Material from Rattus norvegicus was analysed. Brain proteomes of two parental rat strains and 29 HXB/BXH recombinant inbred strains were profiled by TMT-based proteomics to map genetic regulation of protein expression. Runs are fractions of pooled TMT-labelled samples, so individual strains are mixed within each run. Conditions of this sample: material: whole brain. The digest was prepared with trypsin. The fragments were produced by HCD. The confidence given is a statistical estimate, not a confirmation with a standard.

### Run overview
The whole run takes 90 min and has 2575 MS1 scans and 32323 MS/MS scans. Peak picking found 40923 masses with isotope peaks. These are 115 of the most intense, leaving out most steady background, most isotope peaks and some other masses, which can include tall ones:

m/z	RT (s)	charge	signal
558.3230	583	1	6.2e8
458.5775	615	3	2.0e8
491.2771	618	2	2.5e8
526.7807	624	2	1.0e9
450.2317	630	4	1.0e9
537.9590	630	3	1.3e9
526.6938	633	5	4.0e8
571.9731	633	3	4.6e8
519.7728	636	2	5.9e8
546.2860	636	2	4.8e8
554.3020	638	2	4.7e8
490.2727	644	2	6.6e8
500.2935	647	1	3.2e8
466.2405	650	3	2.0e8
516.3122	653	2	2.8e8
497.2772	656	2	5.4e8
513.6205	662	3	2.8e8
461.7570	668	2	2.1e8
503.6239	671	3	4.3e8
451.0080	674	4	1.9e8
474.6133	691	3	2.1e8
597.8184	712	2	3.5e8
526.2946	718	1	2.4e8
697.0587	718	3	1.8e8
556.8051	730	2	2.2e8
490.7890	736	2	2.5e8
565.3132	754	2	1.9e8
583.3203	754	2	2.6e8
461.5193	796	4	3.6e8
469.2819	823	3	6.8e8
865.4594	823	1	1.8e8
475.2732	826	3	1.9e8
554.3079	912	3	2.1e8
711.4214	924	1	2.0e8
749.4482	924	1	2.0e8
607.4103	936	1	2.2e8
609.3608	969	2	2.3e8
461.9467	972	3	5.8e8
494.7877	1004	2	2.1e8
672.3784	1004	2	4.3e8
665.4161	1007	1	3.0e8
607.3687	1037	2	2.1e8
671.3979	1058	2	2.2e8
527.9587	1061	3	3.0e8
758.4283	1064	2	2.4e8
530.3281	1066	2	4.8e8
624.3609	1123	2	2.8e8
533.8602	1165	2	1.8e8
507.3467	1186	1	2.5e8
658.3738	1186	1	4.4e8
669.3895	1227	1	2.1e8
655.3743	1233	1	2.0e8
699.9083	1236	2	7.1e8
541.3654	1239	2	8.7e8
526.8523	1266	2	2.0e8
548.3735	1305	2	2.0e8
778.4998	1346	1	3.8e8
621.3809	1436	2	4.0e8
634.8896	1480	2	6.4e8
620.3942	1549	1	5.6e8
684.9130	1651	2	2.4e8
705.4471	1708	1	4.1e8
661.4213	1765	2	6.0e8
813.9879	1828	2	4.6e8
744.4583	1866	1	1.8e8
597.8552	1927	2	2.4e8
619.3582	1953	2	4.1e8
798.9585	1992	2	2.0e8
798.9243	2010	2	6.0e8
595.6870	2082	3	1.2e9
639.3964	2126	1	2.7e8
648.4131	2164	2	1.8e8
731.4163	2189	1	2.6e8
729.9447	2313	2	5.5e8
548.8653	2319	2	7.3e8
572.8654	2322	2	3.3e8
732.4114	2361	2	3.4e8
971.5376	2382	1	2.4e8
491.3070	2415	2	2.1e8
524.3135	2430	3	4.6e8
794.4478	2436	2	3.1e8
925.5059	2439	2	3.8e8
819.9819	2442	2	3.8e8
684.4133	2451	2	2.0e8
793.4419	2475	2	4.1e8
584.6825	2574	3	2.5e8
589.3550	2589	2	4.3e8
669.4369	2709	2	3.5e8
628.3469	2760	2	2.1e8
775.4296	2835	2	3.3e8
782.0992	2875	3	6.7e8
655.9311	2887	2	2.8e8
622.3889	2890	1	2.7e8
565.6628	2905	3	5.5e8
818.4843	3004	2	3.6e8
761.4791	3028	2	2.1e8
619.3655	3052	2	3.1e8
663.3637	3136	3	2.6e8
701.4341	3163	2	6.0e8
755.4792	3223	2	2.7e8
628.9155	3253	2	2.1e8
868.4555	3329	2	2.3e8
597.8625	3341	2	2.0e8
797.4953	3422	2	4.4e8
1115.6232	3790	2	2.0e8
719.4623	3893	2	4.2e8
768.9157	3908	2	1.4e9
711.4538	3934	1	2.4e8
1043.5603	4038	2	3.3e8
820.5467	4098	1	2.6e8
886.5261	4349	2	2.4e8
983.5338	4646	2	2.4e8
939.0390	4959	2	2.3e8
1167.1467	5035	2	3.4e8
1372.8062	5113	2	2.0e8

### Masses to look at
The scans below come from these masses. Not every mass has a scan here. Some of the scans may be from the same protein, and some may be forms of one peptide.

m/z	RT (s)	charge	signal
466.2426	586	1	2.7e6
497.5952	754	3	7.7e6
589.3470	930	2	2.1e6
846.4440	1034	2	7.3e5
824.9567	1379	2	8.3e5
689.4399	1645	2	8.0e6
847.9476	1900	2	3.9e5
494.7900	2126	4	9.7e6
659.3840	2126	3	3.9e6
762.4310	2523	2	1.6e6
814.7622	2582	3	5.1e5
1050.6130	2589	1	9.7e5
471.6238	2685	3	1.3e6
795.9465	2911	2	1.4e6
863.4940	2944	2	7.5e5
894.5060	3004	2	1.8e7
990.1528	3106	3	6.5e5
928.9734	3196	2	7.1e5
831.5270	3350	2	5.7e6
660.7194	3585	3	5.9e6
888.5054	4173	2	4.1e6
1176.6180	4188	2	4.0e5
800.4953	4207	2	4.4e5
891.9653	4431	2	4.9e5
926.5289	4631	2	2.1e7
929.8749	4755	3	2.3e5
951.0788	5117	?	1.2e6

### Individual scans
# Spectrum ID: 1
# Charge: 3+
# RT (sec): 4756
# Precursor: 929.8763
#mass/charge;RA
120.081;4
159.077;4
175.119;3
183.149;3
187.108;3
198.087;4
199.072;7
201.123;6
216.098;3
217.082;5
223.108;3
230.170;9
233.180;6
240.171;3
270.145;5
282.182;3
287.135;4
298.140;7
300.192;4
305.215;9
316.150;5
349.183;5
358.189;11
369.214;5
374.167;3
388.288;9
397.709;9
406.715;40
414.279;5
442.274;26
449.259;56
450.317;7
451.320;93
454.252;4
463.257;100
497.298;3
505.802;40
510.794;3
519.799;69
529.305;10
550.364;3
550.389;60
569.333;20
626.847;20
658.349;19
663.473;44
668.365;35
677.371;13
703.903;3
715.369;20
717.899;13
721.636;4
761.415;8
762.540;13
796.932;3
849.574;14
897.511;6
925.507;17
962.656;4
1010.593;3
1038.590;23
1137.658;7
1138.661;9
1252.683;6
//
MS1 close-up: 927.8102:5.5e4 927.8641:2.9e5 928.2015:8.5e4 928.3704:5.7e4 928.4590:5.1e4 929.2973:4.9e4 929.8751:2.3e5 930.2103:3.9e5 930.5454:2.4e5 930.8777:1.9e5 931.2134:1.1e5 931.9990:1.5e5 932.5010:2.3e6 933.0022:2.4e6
Assignment: (+304.21)-HSEGPLIVDTVSAQSLSVLVK(+304.21) [near certain, 99%]
Fragment assignments:
159.077 → int(SA)
187.108 → int(VS)
198.087 → int(QS-H2O)
199.072 → int(SE-H2O)
201.123 → int(TV)
216.098 → int(QS)
217.082 → int(SE)
282.182 → int(LSV-H2O)
287.135 → int(SAQ)
298.140 → int(VDT-H2O)
300.192 → int(LSV)
305.215 → whole tag
316.150 → int(VDT)
349.183 → b4-H2O++
358.189 → b4++
374.167 → int(SAQS)
397.709 → b5-H2O++
406.715 → b5++
414.279 → a1+
442.274 → b1+
451.320 → y1+
454.252 → b6-H2O++
463.257 → b6++
510.794 → b7-H2O++
519.799 → b7++
529.305 → b2+
550.389 → y2+
569.333 → b8++
626.847 → b9++
658.349 → b3+
663.473 → y3+
668.365 → b10-H2O++
677.371 → b10++
715.369 → b4+
717.899 → b11-H2O++
761.415 → b12-H2O++
762.540 → y4+
796.932 → b13-H2O++
849.574 → y5+
897.511 → a6+
925.507 → b6+
962.656 → y6+
1010.593 → a7+
1038.590 → b7+
1137.658 → b8+
1138.661 → b8+ isotope
1252.683 → b9+

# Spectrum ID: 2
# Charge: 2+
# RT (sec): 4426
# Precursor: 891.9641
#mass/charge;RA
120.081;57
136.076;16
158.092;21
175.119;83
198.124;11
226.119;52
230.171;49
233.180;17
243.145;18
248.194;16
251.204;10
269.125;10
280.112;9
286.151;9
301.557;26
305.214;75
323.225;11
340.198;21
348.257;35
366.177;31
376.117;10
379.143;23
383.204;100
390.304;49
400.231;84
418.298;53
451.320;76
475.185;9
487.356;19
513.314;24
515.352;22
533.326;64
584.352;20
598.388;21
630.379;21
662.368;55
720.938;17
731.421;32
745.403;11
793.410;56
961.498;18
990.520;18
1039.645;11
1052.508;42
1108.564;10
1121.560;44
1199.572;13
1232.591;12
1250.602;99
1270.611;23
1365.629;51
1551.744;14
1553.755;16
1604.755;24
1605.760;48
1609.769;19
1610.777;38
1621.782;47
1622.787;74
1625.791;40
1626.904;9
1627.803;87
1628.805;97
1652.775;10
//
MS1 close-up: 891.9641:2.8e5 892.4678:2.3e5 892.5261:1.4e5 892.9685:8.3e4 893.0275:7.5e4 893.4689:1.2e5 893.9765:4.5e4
Assignment: (+304.21)-IDEMVC(+57.02)FALPQR [near certain, 99%]
Fragment assignments:
120.081 → Imm-F
158.092 → y1-NH3+
175.119 → y1+
198.124 → int(PQ-CO)
226.119 → int(PQ)
286.151 → y2-NH3+
305.214 → whole tag
376.117 → int(DEM)
379.143 → int(C(+57.02)FA)
383.204 → y3-NH3+
390.304 → a1+
400.231 → y3+
418.298 → b1+
475.185 → int(DEMV)
513.314 → y4+
533.326 → b2+
584.352 → y5+
662.368 → b3+
731.421 → y6+
793.410 → b4+
990.520 → y8+
1052.508 → b6+
1121.560 → y9+
1199.572 → b7+
1232.591 → y10-H2O+
1250.602 → y10+
1270.611 → b8+
1365.629 → y11+

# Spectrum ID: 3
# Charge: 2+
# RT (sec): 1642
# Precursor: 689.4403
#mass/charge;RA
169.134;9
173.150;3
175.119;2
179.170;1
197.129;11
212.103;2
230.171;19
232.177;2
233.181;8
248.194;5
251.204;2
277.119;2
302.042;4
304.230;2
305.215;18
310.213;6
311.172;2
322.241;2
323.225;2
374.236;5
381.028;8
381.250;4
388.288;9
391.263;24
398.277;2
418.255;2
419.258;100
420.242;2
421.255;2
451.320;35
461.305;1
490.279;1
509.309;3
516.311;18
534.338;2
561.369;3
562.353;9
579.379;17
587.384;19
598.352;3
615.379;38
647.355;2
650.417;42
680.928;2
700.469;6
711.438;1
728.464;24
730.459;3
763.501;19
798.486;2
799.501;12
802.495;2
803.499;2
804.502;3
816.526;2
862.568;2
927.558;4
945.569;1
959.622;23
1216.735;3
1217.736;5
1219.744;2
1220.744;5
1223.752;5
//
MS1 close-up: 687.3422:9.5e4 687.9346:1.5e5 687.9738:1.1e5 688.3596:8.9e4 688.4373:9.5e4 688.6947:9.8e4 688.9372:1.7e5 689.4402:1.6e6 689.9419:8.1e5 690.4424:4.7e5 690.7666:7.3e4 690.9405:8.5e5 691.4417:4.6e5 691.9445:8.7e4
Assignment: (+304.21)-NPVIAQK(+304.21) [near certain, 99%]
Fragment assignments:
169.134 → int(PV-CO)
197.129 → int(PV)
305.215 → whole tag
310.213 → int(PVI)
381.250 → int(PVIA)
391.263 → a1+
419.258 → b1+
451.320 → y1+
509.309 → int(PVIAQ)
516.311 → b2+
561.369 → y2-H2O+
562.353 → y2-NH3+
579.379 → y2+
587.384 → a3+
598.352 → b3-NH3+
615.379 → b3+
650.417 → y3+
680.928 → precursor-NH3++
700.469 → a4+
711.438 → b4-NH3+
728.464 → b4+
763.501 → y4+
799.501 → b5+
862.568 → y5+
927.558 → b6+
959.622 → y6+

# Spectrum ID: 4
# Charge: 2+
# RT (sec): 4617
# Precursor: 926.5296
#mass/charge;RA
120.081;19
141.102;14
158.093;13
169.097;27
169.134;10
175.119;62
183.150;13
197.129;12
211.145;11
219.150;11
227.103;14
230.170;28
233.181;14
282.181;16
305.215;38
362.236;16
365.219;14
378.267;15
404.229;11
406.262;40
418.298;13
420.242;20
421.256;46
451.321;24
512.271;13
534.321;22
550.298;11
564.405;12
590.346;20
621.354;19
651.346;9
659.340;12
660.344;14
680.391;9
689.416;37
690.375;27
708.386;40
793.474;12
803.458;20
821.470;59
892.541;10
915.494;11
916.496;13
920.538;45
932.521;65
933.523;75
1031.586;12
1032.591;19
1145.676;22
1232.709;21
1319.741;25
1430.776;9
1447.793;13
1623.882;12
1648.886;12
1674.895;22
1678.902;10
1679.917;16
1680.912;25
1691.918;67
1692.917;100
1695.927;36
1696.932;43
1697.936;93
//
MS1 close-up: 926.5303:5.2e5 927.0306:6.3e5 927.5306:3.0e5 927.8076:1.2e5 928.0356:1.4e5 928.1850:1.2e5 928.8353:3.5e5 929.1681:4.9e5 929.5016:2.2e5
Assignment: (+304.21)-TQSSLVPALTEFVR [near certain, 99%]
Fragment assignments:
120.081 → Imm-F
158.093 → y1-NH3+
175.119 → y1+
282.181 → int(PAL)
305.215 → whole tag
378.267 → a1+
404.229 → y3-NH3+
406.262 → b1+
421.256 → y3+
512.271 → int(PALTE)
534.321 → b2+
550.298 → y4+
621.354 → b3+
651.346 → y5+
659.340 → int(PALTEF)
680.391 → a4+
690.375 → b4-H2O+
708.386 → b4+
793.474 → a5+
803.458 → b5-H2O+
821.470 → b5+
892.541 → a6+
915.494 → y8-NH3+
916.496 → y8-NH3+ isotope
920.538 → b6+
932.521 → y8+
933.523 → y8+ isotope
1031.586 → y9+

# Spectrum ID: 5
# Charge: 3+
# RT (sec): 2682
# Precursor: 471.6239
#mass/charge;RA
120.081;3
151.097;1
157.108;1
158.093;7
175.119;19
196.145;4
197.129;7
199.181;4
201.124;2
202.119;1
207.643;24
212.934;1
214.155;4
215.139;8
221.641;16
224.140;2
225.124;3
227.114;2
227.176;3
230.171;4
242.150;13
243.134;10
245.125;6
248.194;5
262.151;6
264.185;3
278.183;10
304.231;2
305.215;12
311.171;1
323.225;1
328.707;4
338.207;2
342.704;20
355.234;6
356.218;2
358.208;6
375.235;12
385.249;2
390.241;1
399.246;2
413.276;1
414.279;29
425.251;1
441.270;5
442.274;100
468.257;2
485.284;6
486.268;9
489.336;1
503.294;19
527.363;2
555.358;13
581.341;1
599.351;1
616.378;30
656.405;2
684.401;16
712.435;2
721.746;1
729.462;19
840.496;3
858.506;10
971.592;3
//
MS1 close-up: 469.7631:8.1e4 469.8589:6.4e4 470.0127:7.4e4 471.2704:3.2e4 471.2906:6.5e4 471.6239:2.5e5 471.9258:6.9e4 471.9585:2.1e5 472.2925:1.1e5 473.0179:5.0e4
Assignment: (+304.21)-HLEILQLSR [near certain, 99%]
Fragment assignments:
157.108 → y1-H2O+
158.093 → y1-NH3+
175.119 → y1+
199.181 → int(IL-CO)
201.124 → int(LS)
214.155 → int(LQ-CO)
215.139 → int(LE-CO)
221.641 → b1++
225.124 → int(LE-H2O)
227.176 → int(IL)
242.150 → int(LQ)
243.134 → int(LE)
245.125 → y2-NH3+
262.151 → y2+
278.183 → b2++
305.215 → whole tag
338.207 → int(LEI-H2O)
342.704 → b3++
355.234 → int(ILQ)
356.218 → int(LEI)
358.208 → y3-NH3+
375.235 → y3+
390.241 → b4-H2O++
399.246 → b4++
414.279 → a1+
442.274 → b1+
485.284 → y4-H2O+
486.268 → y4-NH3+
503.294 → y4+
527.363 → a2+
555.358 → b2+
599.351 → y5-NH3+
616.378 → y5+
656.405 → a3+
684.401 → b3+
712.435 → y6-NH3+
729.462 → y6+
840.496 → y7-H2O+
858.506 → y7+
971.592 → y8+

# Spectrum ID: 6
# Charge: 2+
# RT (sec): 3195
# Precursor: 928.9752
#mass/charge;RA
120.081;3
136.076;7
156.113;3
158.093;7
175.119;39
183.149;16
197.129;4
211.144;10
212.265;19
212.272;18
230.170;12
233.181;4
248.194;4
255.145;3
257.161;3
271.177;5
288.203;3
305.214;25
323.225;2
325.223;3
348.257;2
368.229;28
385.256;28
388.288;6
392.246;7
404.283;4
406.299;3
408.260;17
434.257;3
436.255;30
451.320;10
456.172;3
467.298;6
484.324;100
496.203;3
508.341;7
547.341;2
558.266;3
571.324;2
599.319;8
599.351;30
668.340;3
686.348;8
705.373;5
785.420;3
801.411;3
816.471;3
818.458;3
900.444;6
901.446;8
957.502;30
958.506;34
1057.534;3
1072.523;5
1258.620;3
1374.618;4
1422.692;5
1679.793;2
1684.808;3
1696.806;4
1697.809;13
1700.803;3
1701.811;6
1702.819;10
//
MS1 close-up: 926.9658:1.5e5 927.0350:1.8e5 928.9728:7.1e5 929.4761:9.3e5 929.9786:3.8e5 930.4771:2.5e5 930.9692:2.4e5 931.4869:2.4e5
Assignment: (+304.21)-MYSVDGVSDDVPIR [near certain, 99%]
Fragment assignments:
136.076 → Imm-Y
158.093 → y1-NH3+
175.119 → y1+
183.149 → int(PI-CO)
197.129 → int(VP)
211.144 → int(PI)
271.177 → y2-NH3+
288.203 → y2+
305.214 → whole tag
368.229 → y3-NH3+
385.256 → y3+
408.260 → a1+
436.255 → b1+
467.298 → y4-NH3+
484.324 → y4+
571.324 → a2+
599.319 → b2+
599.351 → y5+
668.340 → b3-H2O+
686.348 → b3+
785.420 → b4+
801.411 → y7+
900.444 → b5+
957.502 → y9+
958.506 → y9+ isotope
1072.523 → y10+
1258.620 → y12+

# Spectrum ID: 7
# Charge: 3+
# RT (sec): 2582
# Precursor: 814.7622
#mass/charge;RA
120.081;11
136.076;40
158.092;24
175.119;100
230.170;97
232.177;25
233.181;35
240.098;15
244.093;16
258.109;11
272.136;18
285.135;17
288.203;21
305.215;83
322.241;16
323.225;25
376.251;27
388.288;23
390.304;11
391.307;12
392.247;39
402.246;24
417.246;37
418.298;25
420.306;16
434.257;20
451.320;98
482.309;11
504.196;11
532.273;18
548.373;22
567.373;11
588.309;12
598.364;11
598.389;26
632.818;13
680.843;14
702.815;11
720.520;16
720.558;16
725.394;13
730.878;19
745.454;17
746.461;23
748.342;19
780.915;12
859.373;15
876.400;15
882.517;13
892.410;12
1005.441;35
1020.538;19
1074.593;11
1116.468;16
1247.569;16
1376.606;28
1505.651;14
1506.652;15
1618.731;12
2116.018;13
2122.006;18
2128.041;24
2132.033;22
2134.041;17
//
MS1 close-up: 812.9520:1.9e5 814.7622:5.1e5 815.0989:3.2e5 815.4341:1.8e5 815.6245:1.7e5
Assignment: (+304.21)-SK(+304.21)IEELEEQC(+57.02)GEINR [near certain, 99%]
Fragment assignments:
158.092 → y1-NH3+
175.119 → y1+
272.136 → y2-NH3+
305.215 → whole tag
392.247 → b1+
402.246 → y3+
588.309 → y5+
598.364 → b5++
748.342 → y6+
859.373 → y7-NH3+
876.400 → y7+
1005.441 → y8+
1116.468 → y9-H2O+
1247.569 → y10+
1376.606 → y11+
1505.651 → y12+
1506.652 → y12+ isotope
1618.731 → y13+

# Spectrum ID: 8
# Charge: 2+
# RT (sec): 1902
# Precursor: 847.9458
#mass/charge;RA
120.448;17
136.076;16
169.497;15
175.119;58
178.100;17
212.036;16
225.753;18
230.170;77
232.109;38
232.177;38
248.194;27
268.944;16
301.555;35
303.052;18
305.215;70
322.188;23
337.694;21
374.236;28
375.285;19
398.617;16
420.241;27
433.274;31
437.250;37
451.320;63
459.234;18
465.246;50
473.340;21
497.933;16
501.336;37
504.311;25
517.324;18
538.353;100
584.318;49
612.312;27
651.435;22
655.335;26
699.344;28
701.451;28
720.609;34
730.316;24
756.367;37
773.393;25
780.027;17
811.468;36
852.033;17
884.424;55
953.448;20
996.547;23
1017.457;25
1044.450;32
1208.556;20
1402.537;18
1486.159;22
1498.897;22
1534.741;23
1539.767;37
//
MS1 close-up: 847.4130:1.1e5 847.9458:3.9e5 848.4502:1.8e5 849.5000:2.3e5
Assignment: (+304.21)-C(+57.02)FSGQC(+57.02)ISK(+304.21) [near certain, 99%]
Fragment assignments:
305.215 → whole tag
437.250 → a1+
451.320 → y1+
465.246 → b1+
538.353 → y2+
584.318 → a2+
612.312 → b2+
651.435 → y3+
699.344 → b3+
756.367 → b4+
811.468 → y4+
884.424 → b5+
996.547 → y6+
1044.450 → b6+

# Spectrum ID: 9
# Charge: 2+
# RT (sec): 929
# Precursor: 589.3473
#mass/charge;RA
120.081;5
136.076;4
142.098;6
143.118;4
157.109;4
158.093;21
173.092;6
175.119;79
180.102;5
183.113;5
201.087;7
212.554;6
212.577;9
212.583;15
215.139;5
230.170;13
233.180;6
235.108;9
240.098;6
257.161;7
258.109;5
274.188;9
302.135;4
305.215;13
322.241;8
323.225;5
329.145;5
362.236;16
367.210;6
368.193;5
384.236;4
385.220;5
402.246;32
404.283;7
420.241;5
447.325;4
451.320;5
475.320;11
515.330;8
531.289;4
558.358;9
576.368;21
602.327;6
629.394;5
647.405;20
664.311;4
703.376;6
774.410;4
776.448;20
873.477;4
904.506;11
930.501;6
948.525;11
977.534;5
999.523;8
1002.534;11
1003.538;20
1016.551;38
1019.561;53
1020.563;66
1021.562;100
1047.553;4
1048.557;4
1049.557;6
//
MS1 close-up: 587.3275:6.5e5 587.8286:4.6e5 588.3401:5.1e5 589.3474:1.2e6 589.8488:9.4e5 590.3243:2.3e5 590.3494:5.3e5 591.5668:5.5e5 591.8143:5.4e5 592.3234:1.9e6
Assignment: (+304.21)-GLTAEQVR [near certain, 99%]
Fragment assignments:
157.109 → y1-H2O+
158.093 → y1-NH3+
175.119 → y1+
257.161 → y2-NH3+
274.188 → y2+
302.135 → int(TAE)
305.215 → whole tag
329.145 → int(AEQ)
362.236 → b1+
384.236 → y3-H2O+
385.220 → y3-NH3+
402.246 → y3+
447.325 → a2+
475.320 → b2+
531.289 → y4+
558.358 → b3-H2O+
576.368 → b3+
602.327 → y5+
629.394 → b4-H2O+
647.405 → b4+
703.376 → y6+
776.448 → b5+
904.506 → b6+

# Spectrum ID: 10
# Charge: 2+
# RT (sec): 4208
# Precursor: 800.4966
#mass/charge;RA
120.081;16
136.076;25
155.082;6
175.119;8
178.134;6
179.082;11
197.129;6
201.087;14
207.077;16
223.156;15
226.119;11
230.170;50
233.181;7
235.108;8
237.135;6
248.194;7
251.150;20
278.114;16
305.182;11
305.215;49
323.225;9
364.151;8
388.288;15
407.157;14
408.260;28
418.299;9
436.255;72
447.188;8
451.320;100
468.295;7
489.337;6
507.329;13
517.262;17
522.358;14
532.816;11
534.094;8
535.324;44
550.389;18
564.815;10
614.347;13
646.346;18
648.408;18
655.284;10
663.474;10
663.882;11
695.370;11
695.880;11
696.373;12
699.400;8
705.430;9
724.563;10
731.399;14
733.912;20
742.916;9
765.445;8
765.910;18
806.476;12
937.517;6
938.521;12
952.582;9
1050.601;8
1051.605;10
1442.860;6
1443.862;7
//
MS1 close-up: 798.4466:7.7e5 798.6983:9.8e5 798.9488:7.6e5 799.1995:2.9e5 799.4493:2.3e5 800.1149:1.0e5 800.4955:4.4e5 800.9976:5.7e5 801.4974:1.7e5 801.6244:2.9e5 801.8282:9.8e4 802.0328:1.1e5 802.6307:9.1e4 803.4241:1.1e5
Assignment: (+304.21)-MVIGTMLVK(+304.21) [near certain, 99%]
Fragment assignments:
305.215 → whole tag
408.260 → a1+
436.255 → b1+
451.320 → y1+
507.329 → a2+
535.324 → b2+
550.389 → y2+
648.408 → b3+
663.474 → y3+
705.430 → b4+
806.476 → b5+
937.517 → b6+
952.582 → y6+
1050.601 → b7+
1051.605 → b7+ isotope

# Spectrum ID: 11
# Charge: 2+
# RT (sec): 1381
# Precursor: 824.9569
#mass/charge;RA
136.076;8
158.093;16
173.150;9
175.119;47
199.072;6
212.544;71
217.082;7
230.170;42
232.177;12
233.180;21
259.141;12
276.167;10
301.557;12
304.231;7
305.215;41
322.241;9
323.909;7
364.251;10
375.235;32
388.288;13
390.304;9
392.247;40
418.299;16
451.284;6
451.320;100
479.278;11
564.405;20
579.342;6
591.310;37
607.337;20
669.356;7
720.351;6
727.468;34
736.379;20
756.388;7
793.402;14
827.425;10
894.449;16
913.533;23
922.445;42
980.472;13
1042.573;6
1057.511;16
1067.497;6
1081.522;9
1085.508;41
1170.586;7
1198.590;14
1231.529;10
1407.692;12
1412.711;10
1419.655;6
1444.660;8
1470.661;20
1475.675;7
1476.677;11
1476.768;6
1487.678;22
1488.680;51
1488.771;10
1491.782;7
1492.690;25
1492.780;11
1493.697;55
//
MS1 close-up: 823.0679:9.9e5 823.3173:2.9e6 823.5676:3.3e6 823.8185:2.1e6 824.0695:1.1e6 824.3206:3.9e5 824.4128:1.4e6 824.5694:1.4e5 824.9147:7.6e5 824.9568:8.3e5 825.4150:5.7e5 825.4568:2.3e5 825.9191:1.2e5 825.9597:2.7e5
Assignment: (+304.21)-SSQEGEYIK(+304.21) [near certain, 99%]
Fragment assignments:
136.076 → Imm-Y
305.215 → whole tag
364.251 → a1+
392.247 → b1+
451.284 → a2+
451.320 → y1+
479.278 → b2+
564.405 → y2+
579.342 → a3+
607.337 → b3+
727.468 → y3+
736.379 → b4+
793.402 → b5+
894.449 → a6+
913.533 → y5+
922.445 → b6+
1042.573 → y6+
1057.511 → a7+
1067.497 → b7-H2O+
1085.508 → b7+
1198.590 → b8+

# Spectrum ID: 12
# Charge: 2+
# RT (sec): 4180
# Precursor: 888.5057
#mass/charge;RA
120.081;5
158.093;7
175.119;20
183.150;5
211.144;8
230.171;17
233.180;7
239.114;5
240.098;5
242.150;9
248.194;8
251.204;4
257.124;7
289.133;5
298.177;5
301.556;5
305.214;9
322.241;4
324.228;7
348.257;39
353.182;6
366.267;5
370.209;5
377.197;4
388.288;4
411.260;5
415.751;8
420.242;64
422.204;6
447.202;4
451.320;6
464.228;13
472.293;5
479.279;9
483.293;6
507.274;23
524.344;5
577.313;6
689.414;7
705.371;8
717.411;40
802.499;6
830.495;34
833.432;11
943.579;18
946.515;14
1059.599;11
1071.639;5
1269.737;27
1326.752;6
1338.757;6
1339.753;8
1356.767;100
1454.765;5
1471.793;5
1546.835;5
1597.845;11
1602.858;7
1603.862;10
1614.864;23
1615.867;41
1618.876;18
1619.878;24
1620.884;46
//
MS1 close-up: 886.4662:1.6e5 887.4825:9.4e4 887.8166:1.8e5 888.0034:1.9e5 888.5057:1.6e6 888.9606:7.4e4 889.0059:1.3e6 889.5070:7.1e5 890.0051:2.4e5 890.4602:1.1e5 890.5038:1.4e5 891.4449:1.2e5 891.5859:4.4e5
Assignment: (+304.21)-DSPLLLQQISAMR [near certain, 99%]
Fragment assignments:
158.093 → y1-NH3+
175.119 → y1+
183.150 → int(PL-CO)
211.144 → int(PL)
242.150 → int(LQ)
257.124 → int(QQ)
289.133 → y2-NH3+
298.177 → int(SPL)
305.214 → whole tag
324.228 → int(PLL)
370.209 → int(LQQ)
377.197 → y3+
411.260 → int(SPLL)
420.242 → b1+
447.202 → y4-NH3+
464.228 → y4+
479.279 → a2+
483.293 → int(LLQQ)
507.274 → b2+
577.313 → y5+
689.414 → a4+
705.371 → y6+
717.411 → b4+
802.499 → a5+
830.495 → b5+
833.432 → y7+
943.579 → b6+
946.515 → y8+
1059.599 → y9+
1071.639 → b7+
1269.737 → y11+
1338.757 → y12-H2O+
1339.753 → y12-NH3+
1356.767 → y12+

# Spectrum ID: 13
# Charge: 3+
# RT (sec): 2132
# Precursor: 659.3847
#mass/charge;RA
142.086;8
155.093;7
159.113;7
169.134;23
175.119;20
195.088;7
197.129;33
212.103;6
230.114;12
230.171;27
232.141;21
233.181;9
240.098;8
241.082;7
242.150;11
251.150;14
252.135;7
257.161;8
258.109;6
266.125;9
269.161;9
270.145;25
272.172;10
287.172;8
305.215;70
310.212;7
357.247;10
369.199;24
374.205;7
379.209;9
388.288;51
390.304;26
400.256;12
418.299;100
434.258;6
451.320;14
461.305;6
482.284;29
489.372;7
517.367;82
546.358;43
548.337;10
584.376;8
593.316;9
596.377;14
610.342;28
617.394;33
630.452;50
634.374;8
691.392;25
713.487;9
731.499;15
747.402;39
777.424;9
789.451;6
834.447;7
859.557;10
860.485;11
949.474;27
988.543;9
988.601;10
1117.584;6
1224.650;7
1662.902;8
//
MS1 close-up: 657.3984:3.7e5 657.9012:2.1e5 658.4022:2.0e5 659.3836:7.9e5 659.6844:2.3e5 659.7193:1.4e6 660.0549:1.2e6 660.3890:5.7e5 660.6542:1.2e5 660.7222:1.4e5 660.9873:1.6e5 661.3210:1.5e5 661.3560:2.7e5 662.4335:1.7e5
Assignment: (+304.21)-LVLTQEQLHQLHGR [near certain, 99%]
Fragment assignments:
175.119 → y1+
195.088 → int(HG)
212.103 → int(TQ-H2O)
230.114 → int(TQ)
232.141 → y2+
240.098 → int(QE-H2O)
242.150 → int(QL)
251.150 → int(LH)
258.109 → int(QE)
266.125 → int(HQ)
305.215 → whole tag
369.199 → y3+
374.205 → y6++
379.209 → int(QLH)
390.304 → a1+
418.299 → b1+
482.284 → y4+
489.372 → a2+
517.367 → b2+
593.316 → y5-NH3+
610.342 → y5+
630.452 → b3+
713.487 → b4-H2O+
731.499 → b4+
747.402 → y6+
859.557 → b5+
860.485 → y7+
988.543 → y8+
988.601 → b6+
1117.584 → y9+

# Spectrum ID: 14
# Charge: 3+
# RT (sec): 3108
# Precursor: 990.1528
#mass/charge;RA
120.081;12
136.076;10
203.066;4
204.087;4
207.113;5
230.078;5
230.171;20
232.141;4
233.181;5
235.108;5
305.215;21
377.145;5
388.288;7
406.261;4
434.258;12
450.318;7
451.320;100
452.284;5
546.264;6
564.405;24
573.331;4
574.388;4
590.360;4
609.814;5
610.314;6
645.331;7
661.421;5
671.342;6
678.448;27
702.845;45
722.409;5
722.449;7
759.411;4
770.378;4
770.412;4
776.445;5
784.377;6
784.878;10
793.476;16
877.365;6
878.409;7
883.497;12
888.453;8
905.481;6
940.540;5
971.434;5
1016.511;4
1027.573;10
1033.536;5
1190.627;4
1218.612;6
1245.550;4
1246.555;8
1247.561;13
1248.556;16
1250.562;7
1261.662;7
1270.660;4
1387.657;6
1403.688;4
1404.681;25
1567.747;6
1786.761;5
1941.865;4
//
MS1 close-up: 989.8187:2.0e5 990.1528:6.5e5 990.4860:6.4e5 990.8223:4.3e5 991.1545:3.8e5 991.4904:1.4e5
Assignment: (+304.21)-ERWEQGQADYMGADSFDNIK(+304.21) [near certain, 99%]
Fragment assignments:
120.081 → Imm-F
136.076 → Imm-Y
203.066 → int(DS)
207.113 → int(SF-CO)
230.078 → int(DN)
235.108 → int(SF)
305.215 → whole tag
377.145 → int(FDN)
406.261 → a1+
434.258 → b1+
451.320 → y1+
564.405 → y2+
573.331 → b2-NH3+
590.360 → b2+
609.814 → b7++
610.314 → b7++ isotope
645.331 → b8++
661.421 → y3-NH3+
678.448 → y3+
702.845 → b9++
759.411 → b3-NH3+
776.445 → b3+
784.377 → b10++
784.878 → b10++ isotope
793.476 → y4+
878.409 → b12++
888.453 → b4-NH3+
905.481 → b4+
940.540 → y5+
971.434 → b14++
1016.511 → b5-NH3+
1027.573 → y6+
1033.536 → b5+
1190.627 → a7+
1218.612 → b7+
1250.562 → b19-H2O++
1270.660 → y9+
1387.657 → b9-NH3+
1404.681 → b9+
1567.747 → b10+
1941.865 → b14+

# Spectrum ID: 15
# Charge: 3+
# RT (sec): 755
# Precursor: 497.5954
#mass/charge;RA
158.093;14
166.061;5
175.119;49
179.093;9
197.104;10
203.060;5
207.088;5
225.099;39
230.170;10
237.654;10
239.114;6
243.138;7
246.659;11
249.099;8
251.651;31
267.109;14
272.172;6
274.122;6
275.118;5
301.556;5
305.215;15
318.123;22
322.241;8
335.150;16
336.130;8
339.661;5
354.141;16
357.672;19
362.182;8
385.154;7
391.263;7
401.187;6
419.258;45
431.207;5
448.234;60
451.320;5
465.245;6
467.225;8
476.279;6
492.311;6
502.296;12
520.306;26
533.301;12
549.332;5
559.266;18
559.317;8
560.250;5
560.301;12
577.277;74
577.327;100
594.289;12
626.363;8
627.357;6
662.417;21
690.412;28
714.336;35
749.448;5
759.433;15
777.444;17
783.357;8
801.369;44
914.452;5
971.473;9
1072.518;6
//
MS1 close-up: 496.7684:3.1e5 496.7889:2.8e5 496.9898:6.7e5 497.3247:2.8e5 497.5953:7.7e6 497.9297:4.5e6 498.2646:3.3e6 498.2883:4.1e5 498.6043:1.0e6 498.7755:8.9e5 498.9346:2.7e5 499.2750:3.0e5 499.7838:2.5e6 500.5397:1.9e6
Assignment: (+304.21)-NTGLSHELC(+57.02)R [near certain, 99%]
Fragment assignments:
158.093 → y1-NH3+
175.119 → y1+
197.104 → int(SH-CO)
207.088 → int(SH-H2O)
225.099 → int(SH)
239.114 → int(HE-CO)
249.099 → int(HE-H2O)
267.109 → int(HE)
274.122 → int(LC(+57.02))
305.215 → whole tag
318.123 → y2-NH3+
335.150 → y2+
336.130 → int(SHE-H2O)
354.141 → int(SHE)
357.672 → y5++
391.263 → a1+
401.187 → y6++
419.258 → b1+
431.207 → y3-NH3+
448.234 → y3+
467.225 → int(LSHE)
492.311 → a2+
502.296 → b2-H2O+
520.306 → b2+
549.332 → a3+
559.266 → y4-H2O+
559.317 → b3-H2O+
560.250 → y4-NH3+
560.301 → b3-NH3+
577.277 → y4+
577.327 → b3+
662.417 → a4+
690.412 → b4+
714.336 → y5+
749.448 → a5+
759.433 → b5-H2O+
777.444 → b5+
783.357 → y6-H2O+
801.369 → y6+
914.452 → y7+
971.473 → y8+
1072.518 → y9+

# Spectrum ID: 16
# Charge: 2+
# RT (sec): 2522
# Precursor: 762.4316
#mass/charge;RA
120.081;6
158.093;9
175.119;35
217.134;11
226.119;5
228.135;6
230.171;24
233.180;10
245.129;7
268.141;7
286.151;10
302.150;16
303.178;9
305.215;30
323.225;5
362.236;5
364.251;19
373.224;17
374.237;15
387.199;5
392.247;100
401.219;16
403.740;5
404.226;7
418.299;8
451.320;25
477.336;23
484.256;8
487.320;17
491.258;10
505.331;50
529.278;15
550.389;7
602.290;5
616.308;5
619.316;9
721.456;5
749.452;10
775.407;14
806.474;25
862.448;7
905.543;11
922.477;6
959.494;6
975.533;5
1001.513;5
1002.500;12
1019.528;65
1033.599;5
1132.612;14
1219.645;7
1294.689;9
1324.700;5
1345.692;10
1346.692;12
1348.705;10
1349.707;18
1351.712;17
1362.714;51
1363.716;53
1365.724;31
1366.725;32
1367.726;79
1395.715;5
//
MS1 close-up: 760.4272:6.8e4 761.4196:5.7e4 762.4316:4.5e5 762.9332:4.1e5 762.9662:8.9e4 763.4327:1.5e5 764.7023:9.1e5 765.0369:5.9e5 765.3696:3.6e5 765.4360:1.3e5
Assignment: (+304.21)-SLPFGVQSTQR [near certain, 99%]
Fragment assignments:
120.081 → Imm-F
158.093 → y1-NH3+
175.119 → y1+
217.134 → int(PF-CO)
228.135 → int(VQ)
245.129 → int(PF)
286.151 → y2-NH3+
302.150 → int(PFG)
303.178 → y2+
305.215 → whole tag
364.251 → a1+
387.199 → y3-NH3+
392.247 → b1+
401.219 → int(PFGV)
404.226 → y3+
477.336 → a2+
487.320 → b2-H2O+
491.258 → y4+
505.331 → b2+
529.278 → int(PFGVQ)
602.290 → y5-NH3+
616.308 → int(PFGVQS)
619.316 → y5+
721.456 → a4+
749.452 → b4+
775.407 → y7+
806.474 → b5+
905.543 → b6+
922.477 → y8+
1001.513 → y9-H2O+
1002.500 → y9-NH3+
1019.528 → y9+
1033.599 → b7+
1132.612 → y10+

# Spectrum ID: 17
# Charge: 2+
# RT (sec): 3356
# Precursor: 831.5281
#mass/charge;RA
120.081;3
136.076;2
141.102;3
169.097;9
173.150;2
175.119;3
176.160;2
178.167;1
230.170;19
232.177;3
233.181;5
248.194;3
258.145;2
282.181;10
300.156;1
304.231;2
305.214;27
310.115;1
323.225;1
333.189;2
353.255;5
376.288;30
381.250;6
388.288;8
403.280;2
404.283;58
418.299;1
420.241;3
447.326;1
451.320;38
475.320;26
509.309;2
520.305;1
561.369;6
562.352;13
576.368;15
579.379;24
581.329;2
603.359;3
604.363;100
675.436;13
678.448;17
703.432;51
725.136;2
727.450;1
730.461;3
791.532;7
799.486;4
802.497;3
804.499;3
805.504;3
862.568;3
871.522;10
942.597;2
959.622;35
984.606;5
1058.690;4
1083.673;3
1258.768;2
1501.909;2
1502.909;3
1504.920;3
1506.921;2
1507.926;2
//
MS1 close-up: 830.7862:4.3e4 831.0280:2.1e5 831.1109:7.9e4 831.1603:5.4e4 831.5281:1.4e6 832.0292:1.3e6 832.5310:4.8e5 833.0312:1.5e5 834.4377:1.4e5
Assignment: (+304.21)-VAEVPALVQK(+304.21) [near certain, 99%]
Fragment assignments:
141.102 → int(PA-CO)
169.097 → int(PA)
282.181 → int(PAL)
300.156 → int(AEV)
305.214 → whole tag
376.288 → a1+
381.250 → int(VPAL)
404.283 → b1+
447.326 → a2+
451.320 → y1+
475.320 → b2+
509.309 → int(PALVQ)
561.369 → y2-H2O+
562.352 → y2-NH3+
576.368 → a3+
579.379 → y2+
604.363 → b3+
675.436 → a4+
678.448 → y3+
703.432 → b4+
791.532 → y4+
862.568 → y5+
871.522 → b6+
942.597 → y6-NH3+
959.622 → y6+
984.606 → b7+
1058.690 → y7+
1083.673 → b8+
1258.768 → y9+

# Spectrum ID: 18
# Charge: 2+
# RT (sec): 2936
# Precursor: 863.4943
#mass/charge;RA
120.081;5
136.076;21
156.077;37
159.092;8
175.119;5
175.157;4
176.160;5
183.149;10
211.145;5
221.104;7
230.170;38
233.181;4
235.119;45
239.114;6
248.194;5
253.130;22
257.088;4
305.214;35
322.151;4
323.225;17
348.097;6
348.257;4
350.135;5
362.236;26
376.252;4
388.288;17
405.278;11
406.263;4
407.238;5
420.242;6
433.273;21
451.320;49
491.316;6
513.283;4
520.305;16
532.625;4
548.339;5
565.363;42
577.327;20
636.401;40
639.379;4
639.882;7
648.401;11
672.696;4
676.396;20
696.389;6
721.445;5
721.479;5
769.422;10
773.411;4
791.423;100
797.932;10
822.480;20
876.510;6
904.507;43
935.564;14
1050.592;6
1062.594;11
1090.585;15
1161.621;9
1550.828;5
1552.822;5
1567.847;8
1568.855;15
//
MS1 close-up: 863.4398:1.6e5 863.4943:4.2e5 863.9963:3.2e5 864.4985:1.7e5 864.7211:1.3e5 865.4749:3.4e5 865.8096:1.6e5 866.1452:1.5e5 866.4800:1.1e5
Assignment: (+304.21)-GASGVDLWANK(+304.21) [near certain, 99%]
Fragment assignments:
159.092 → Imm-W
305.214 → whole tag
362.236 → b1+
405.278 → a2+
433.273 → b2+
451.320 → y1+
520.305 → b3+
548.339 → y2-NH3+
565.363 → y2+
577.327 → b4+
636.401 → y3+
648.401 → a5+
676.396 → b5+
773.411 → b6-H2O+
791.423 → b6+
822.480 → y4+
876.510 → a7+
904.507 → b7+
935.564 → y5+
1050.592 → y6+
1062.594 → a8+
1090.585 → b8+
1161.621 → b9+

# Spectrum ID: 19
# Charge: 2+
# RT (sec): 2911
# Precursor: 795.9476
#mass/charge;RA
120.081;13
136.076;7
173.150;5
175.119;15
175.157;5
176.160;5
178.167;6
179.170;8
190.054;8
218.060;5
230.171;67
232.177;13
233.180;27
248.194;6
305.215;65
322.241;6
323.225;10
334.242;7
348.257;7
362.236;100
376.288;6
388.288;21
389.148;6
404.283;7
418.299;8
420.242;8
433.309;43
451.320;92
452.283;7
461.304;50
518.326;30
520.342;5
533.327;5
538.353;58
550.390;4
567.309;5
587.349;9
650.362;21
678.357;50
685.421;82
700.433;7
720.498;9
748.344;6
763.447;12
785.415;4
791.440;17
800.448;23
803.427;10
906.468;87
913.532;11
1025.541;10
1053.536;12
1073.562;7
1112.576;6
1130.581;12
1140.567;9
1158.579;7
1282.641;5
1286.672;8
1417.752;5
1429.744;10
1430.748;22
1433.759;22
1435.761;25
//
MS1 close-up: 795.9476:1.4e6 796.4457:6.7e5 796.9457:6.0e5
Assignment: (+304.21)-GVGC(+57.02)LDFSK(+304.21) [near certain, 99%]
Fragment assignments:
120.081 → Imm-F
218.060 → int(GC(+57.02))
305.215 → whole tag
334.242 → a1+
362.236 → b1+
389.148 → int(C(+57.02)LD)
433.309 → a2+
451.320 → y1+
461.304 → b2+
518.326 → b3+
520.342 → y2-H2O+
538.353 → y2+
650.362 → a4+
678.357 → b4+
685.421 → y3+
763.447 → a5+
791.440 → b5+
800.448 → y4+
906.468 → b6+
913.532 → y5+
1025.541 → a7+
1053.536 → b7+
1073.562 → y6+
1112.576 → y7-H2O+
1130.581 → y7+
1140.567 → b8+

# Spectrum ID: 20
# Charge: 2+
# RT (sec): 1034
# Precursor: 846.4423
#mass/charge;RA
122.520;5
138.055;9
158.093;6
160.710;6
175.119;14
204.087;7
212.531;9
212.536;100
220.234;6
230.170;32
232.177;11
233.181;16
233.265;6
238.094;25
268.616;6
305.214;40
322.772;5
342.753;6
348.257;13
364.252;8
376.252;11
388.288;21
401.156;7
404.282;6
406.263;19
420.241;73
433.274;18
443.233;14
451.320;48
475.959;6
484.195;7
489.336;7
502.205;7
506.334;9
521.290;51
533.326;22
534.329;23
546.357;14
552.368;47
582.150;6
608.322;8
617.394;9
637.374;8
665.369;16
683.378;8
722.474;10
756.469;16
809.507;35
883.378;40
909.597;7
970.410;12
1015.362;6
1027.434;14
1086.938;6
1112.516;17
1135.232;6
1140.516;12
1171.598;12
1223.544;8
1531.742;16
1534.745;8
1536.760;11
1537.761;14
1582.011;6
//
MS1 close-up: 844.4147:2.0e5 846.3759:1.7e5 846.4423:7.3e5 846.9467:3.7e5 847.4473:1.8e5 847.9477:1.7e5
Assignment: (+304.21)-TDSC(+57.02)DSGITK(+304.21) [near certain, 99%]
Fragment assignments:
305.214 → whole tag
406.263 → b1+
451.320 → y1+
521.290 → b2+
552.368 → y2+
608.322 → b3+
722.474 → y4+
809.507 → y5+
883.378 → b5+
970.410 → b6+
1027.434 → b7+
1112.516 → a8+
1140.516 → b8+
1171.598 → y8+
1223.544 → b9-H2O+

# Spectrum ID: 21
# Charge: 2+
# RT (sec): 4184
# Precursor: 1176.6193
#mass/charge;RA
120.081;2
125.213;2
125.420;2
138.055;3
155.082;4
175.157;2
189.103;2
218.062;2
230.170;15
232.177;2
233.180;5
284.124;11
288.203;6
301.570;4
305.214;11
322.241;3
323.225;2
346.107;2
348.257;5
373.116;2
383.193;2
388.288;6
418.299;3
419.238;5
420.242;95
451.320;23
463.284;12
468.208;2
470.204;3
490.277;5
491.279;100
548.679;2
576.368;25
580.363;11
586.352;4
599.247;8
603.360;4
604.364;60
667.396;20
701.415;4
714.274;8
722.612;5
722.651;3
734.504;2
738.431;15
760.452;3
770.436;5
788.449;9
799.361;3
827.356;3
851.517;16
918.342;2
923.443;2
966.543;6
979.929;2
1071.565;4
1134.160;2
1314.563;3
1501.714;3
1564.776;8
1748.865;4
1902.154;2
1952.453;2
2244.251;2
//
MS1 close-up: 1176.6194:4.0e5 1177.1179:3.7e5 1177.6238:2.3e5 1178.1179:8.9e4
Assignment: (+304.21)-DALPSPGEWEDLASEK(+304.21) [near certain, 99%]
Fragment assignments:
155.082 → int(PG)
284.124 → int(PGE)
305.214 → whole tag
420.242 → b1+
451.320 → y1+
463.284 → a2+
468.208 → int(PSPGE)
470.204 → int(PGEW)
491.279 → b2+
576.368 → a3+
580.363 → y2+
586.352 → b3-H2O+
599.247 → int(PGEWE)
604.364 → b3+
667.396 → y3+
701.415 → b4+
714.274 → int(PGEWED)
738.431 → y4+
760.452 → a5+
770.436 → b5-H2O+
788.449 → b5+
851.517 → y5+
966.543 → y6+
1071.565 → b8+
1501.714 → b11+
1564.776 → y11+
1748.865 → y13+

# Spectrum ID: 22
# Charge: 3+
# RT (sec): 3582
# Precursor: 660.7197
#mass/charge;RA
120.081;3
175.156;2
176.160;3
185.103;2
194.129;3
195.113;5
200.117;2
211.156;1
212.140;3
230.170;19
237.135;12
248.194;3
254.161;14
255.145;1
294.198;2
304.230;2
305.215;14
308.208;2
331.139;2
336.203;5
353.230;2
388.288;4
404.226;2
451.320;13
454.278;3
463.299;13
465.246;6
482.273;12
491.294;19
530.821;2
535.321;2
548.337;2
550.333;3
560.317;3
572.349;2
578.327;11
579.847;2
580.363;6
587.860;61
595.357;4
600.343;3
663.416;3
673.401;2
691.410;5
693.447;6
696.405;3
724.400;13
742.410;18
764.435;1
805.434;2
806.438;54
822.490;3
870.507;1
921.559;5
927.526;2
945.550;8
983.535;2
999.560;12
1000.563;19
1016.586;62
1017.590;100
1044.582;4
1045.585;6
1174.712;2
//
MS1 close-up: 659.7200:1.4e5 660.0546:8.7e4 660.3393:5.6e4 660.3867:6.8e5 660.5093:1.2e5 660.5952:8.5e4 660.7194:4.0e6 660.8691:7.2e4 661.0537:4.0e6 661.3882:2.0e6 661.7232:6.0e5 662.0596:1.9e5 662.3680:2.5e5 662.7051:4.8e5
Assignment: (+304.21)-WSLDPRVELEK(+304.21) [near certain, 99%]
Fragment assignments:
305.215 → whole tag
353.230 → int(PRV)
451.320 → y1+
463.299 → a1+
482.273 → int(LDPR)
491.294 → b1+
530.821 → y6-NH3++
550.333 → a2+
560.317 → b2-H2O+
578.327 → b2+
580.363 → y2+
587.860 → y7++
595.357 → int(PRVEL)
663.416 → a3+
673.401 → b3-H2O+
691.410 → b3+
693.447 → y3+
724.400 → int(PRVELE)
806.438 → b4+
822.490 → y4+
921.559 → y5+
1174.712 → y7+

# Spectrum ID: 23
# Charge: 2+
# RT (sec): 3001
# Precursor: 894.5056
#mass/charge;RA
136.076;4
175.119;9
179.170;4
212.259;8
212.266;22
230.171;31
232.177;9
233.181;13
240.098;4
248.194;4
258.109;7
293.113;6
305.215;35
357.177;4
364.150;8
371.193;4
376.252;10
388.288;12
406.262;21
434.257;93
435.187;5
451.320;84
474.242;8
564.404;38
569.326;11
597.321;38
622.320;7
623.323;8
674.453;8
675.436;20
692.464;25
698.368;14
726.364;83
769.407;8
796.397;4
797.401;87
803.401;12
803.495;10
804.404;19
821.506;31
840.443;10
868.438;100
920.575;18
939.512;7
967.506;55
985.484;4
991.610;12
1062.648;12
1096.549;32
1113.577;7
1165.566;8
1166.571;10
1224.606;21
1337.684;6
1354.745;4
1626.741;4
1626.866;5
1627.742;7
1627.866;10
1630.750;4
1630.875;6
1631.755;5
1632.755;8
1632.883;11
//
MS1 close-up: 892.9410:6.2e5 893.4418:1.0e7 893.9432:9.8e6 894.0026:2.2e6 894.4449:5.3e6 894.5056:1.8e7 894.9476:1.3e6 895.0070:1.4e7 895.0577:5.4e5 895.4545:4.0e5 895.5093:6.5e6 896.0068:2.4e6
Assignment: (+304.21)-EYEAAVEQLK(+304.21) [near certain, 99%]
Fragment assignments:
136.076 → Imm-Y
240.098 → int(EQ-H2O)
258.109 → int(EQ)
293.113 → int(YE)
305.215 → whole tag
357.177 → int(VEQ)
364.150 → int(YEA)
371.193 → int(EQL)
406.262 → a1+
434.257 → b1+
435.187 → int(YEAA)
451.320 → y1+
564.404 → y2+
569.326 → a2+
597.321 → b2+
674.453 → y3-H2O+
675.436 → y3-NH3+
692.464 → y3+
698.368 → a3+
726.364 → b3+
769.407 → a4+
797.401 → b4+
803.495 → y4-H2O+
821.506 → y4+
840.443 → a5+
868.438 → b5+
920.575 → y5+
939.512 → a6+
967.506 → b6+
991.610 → y6+
1062.648 → y7+
1096.549 → b7+
1224.606 → b8+
1337.684 → b9+
1354.745 → y9+

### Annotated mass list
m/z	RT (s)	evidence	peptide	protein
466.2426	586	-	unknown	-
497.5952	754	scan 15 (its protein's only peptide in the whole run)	(+304.21)-NTGLSHELC(+57.02)R	Nckipsd (rests on one peptide)
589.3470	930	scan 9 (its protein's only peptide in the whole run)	(+304.21)-GLTAEQVR	Commd7 (rests on one peptide)
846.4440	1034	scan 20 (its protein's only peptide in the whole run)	(+304.21)-TDSC(+57.02)DSGITK(+304.21)	Kcnh1 (or a close relative) (rests on one peptide)
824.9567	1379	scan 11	(+304.21)-SSQEGEYIK(+304.21)	Eml4
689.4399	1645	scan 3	(+304.21)-NPVIAQK(+304.21)	Stip1
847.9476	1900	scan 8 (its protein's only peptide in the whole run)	(+304.21)-C(+57.02)FSGQC(+57.02)ISK(+304.21)	Complement component C7 (A0ABK0M8W6) (rests on one peptide)
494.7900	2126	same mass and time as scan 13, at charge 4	(+304.21)-LVLTQEQLHQLHGR	Dctn1
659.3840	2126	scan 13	(+304.21)-LVLTQEQLHQLHGR	Dctn1
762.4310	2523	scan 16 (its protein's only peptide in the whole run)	(+304.21)-SLPFGVQSTQR	Dpp7 (rests on one peptide)
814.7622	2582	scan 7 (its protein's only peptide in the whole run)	(+304.21)-SK(+304.21)IEELEEQC(+57.02)GEINR	Homer2 (rests on one peptide)
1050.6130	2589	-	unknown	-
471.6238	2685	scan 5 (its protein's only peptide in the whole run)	(+304.21)-HLEILQLSR	Lrrc4c (rests on one peptide)
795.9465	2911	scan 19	(+304.21)-GVGC(+57.02)LDFSK(+304.21)	Eml4
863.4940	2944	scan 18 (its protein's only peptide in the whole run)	(+304.21)-GASGVDLWANK(+304.21)	Inpp1 (rests on one peptide)
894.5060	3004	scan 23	(+304.21)-EYEAAVEQLK(+304.21)	Atad3a
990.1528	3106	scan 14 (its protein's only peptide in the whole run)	(+304.21)-ERWEQGQADYMGADSFDNIK(+304.21)	Gyg1 (rests on one peptide)
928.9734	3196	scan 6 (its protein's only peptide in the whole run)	(+304.21)-MYSVDGVSDDVPIR	Nsmf (rests on one peptide)
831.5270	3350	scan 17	(+304.21)-VAEVPALVQK(+304.21)	A1m
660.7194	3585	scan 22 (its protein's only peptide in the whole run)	(+304.21)-WSLDPRVELEK(+304.21)	Lsamp (rests on one peptide)
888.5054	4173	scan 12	(+304.21)-DSPLLLQQISAMR	Dctn1
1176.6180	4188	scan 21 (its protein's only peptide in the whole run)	(+304.21)-DALPSPGEWEDLASEK(+304.21)	Similar to nuclear receptor coactivator 7 (Predicted), isoform CRA_b (A6JUS2) (rests on one peptide)
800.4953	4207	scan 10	(+304.21)-MVIGTMLVK(+304.21)	Ap3b2
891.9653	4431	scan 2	(+304.21)-IDEMVC(+57.02)FALPQR	Atad3a
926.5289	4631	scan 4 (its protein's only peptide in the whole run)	(+304.21)-TQSSLVPALTEFVR	Cuta (rests on one peptide)
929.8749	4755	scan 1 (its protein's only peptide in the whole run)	(+304.21)-HSEGPLIVDTVSAQSLSVLVK(+304.21)	Aars2 (rests on one peptide)
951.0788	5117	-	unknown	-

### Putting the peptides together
- Scans 2 and 23: 2 peptides of ATPase family AAA domain-containing protein 3A (Atad3a, Q3KRE0). These scans cover residues 94-103 and 466-477 of its 591 residues.
- Scans 11 and 19: 2 peptides of Echinoderm microtubule-associated protein-like 4 (Eml4, A0A0G2K2Z0). These scans cover residues 231-239 and 376-384 of its 979 residues.
- Scans 12 and 13: 2 peptides of Dynactin subunit 1 (Dctn1, P28023). These scans cover residues 1088-1100 and 1264-1277 of its 1280 residues.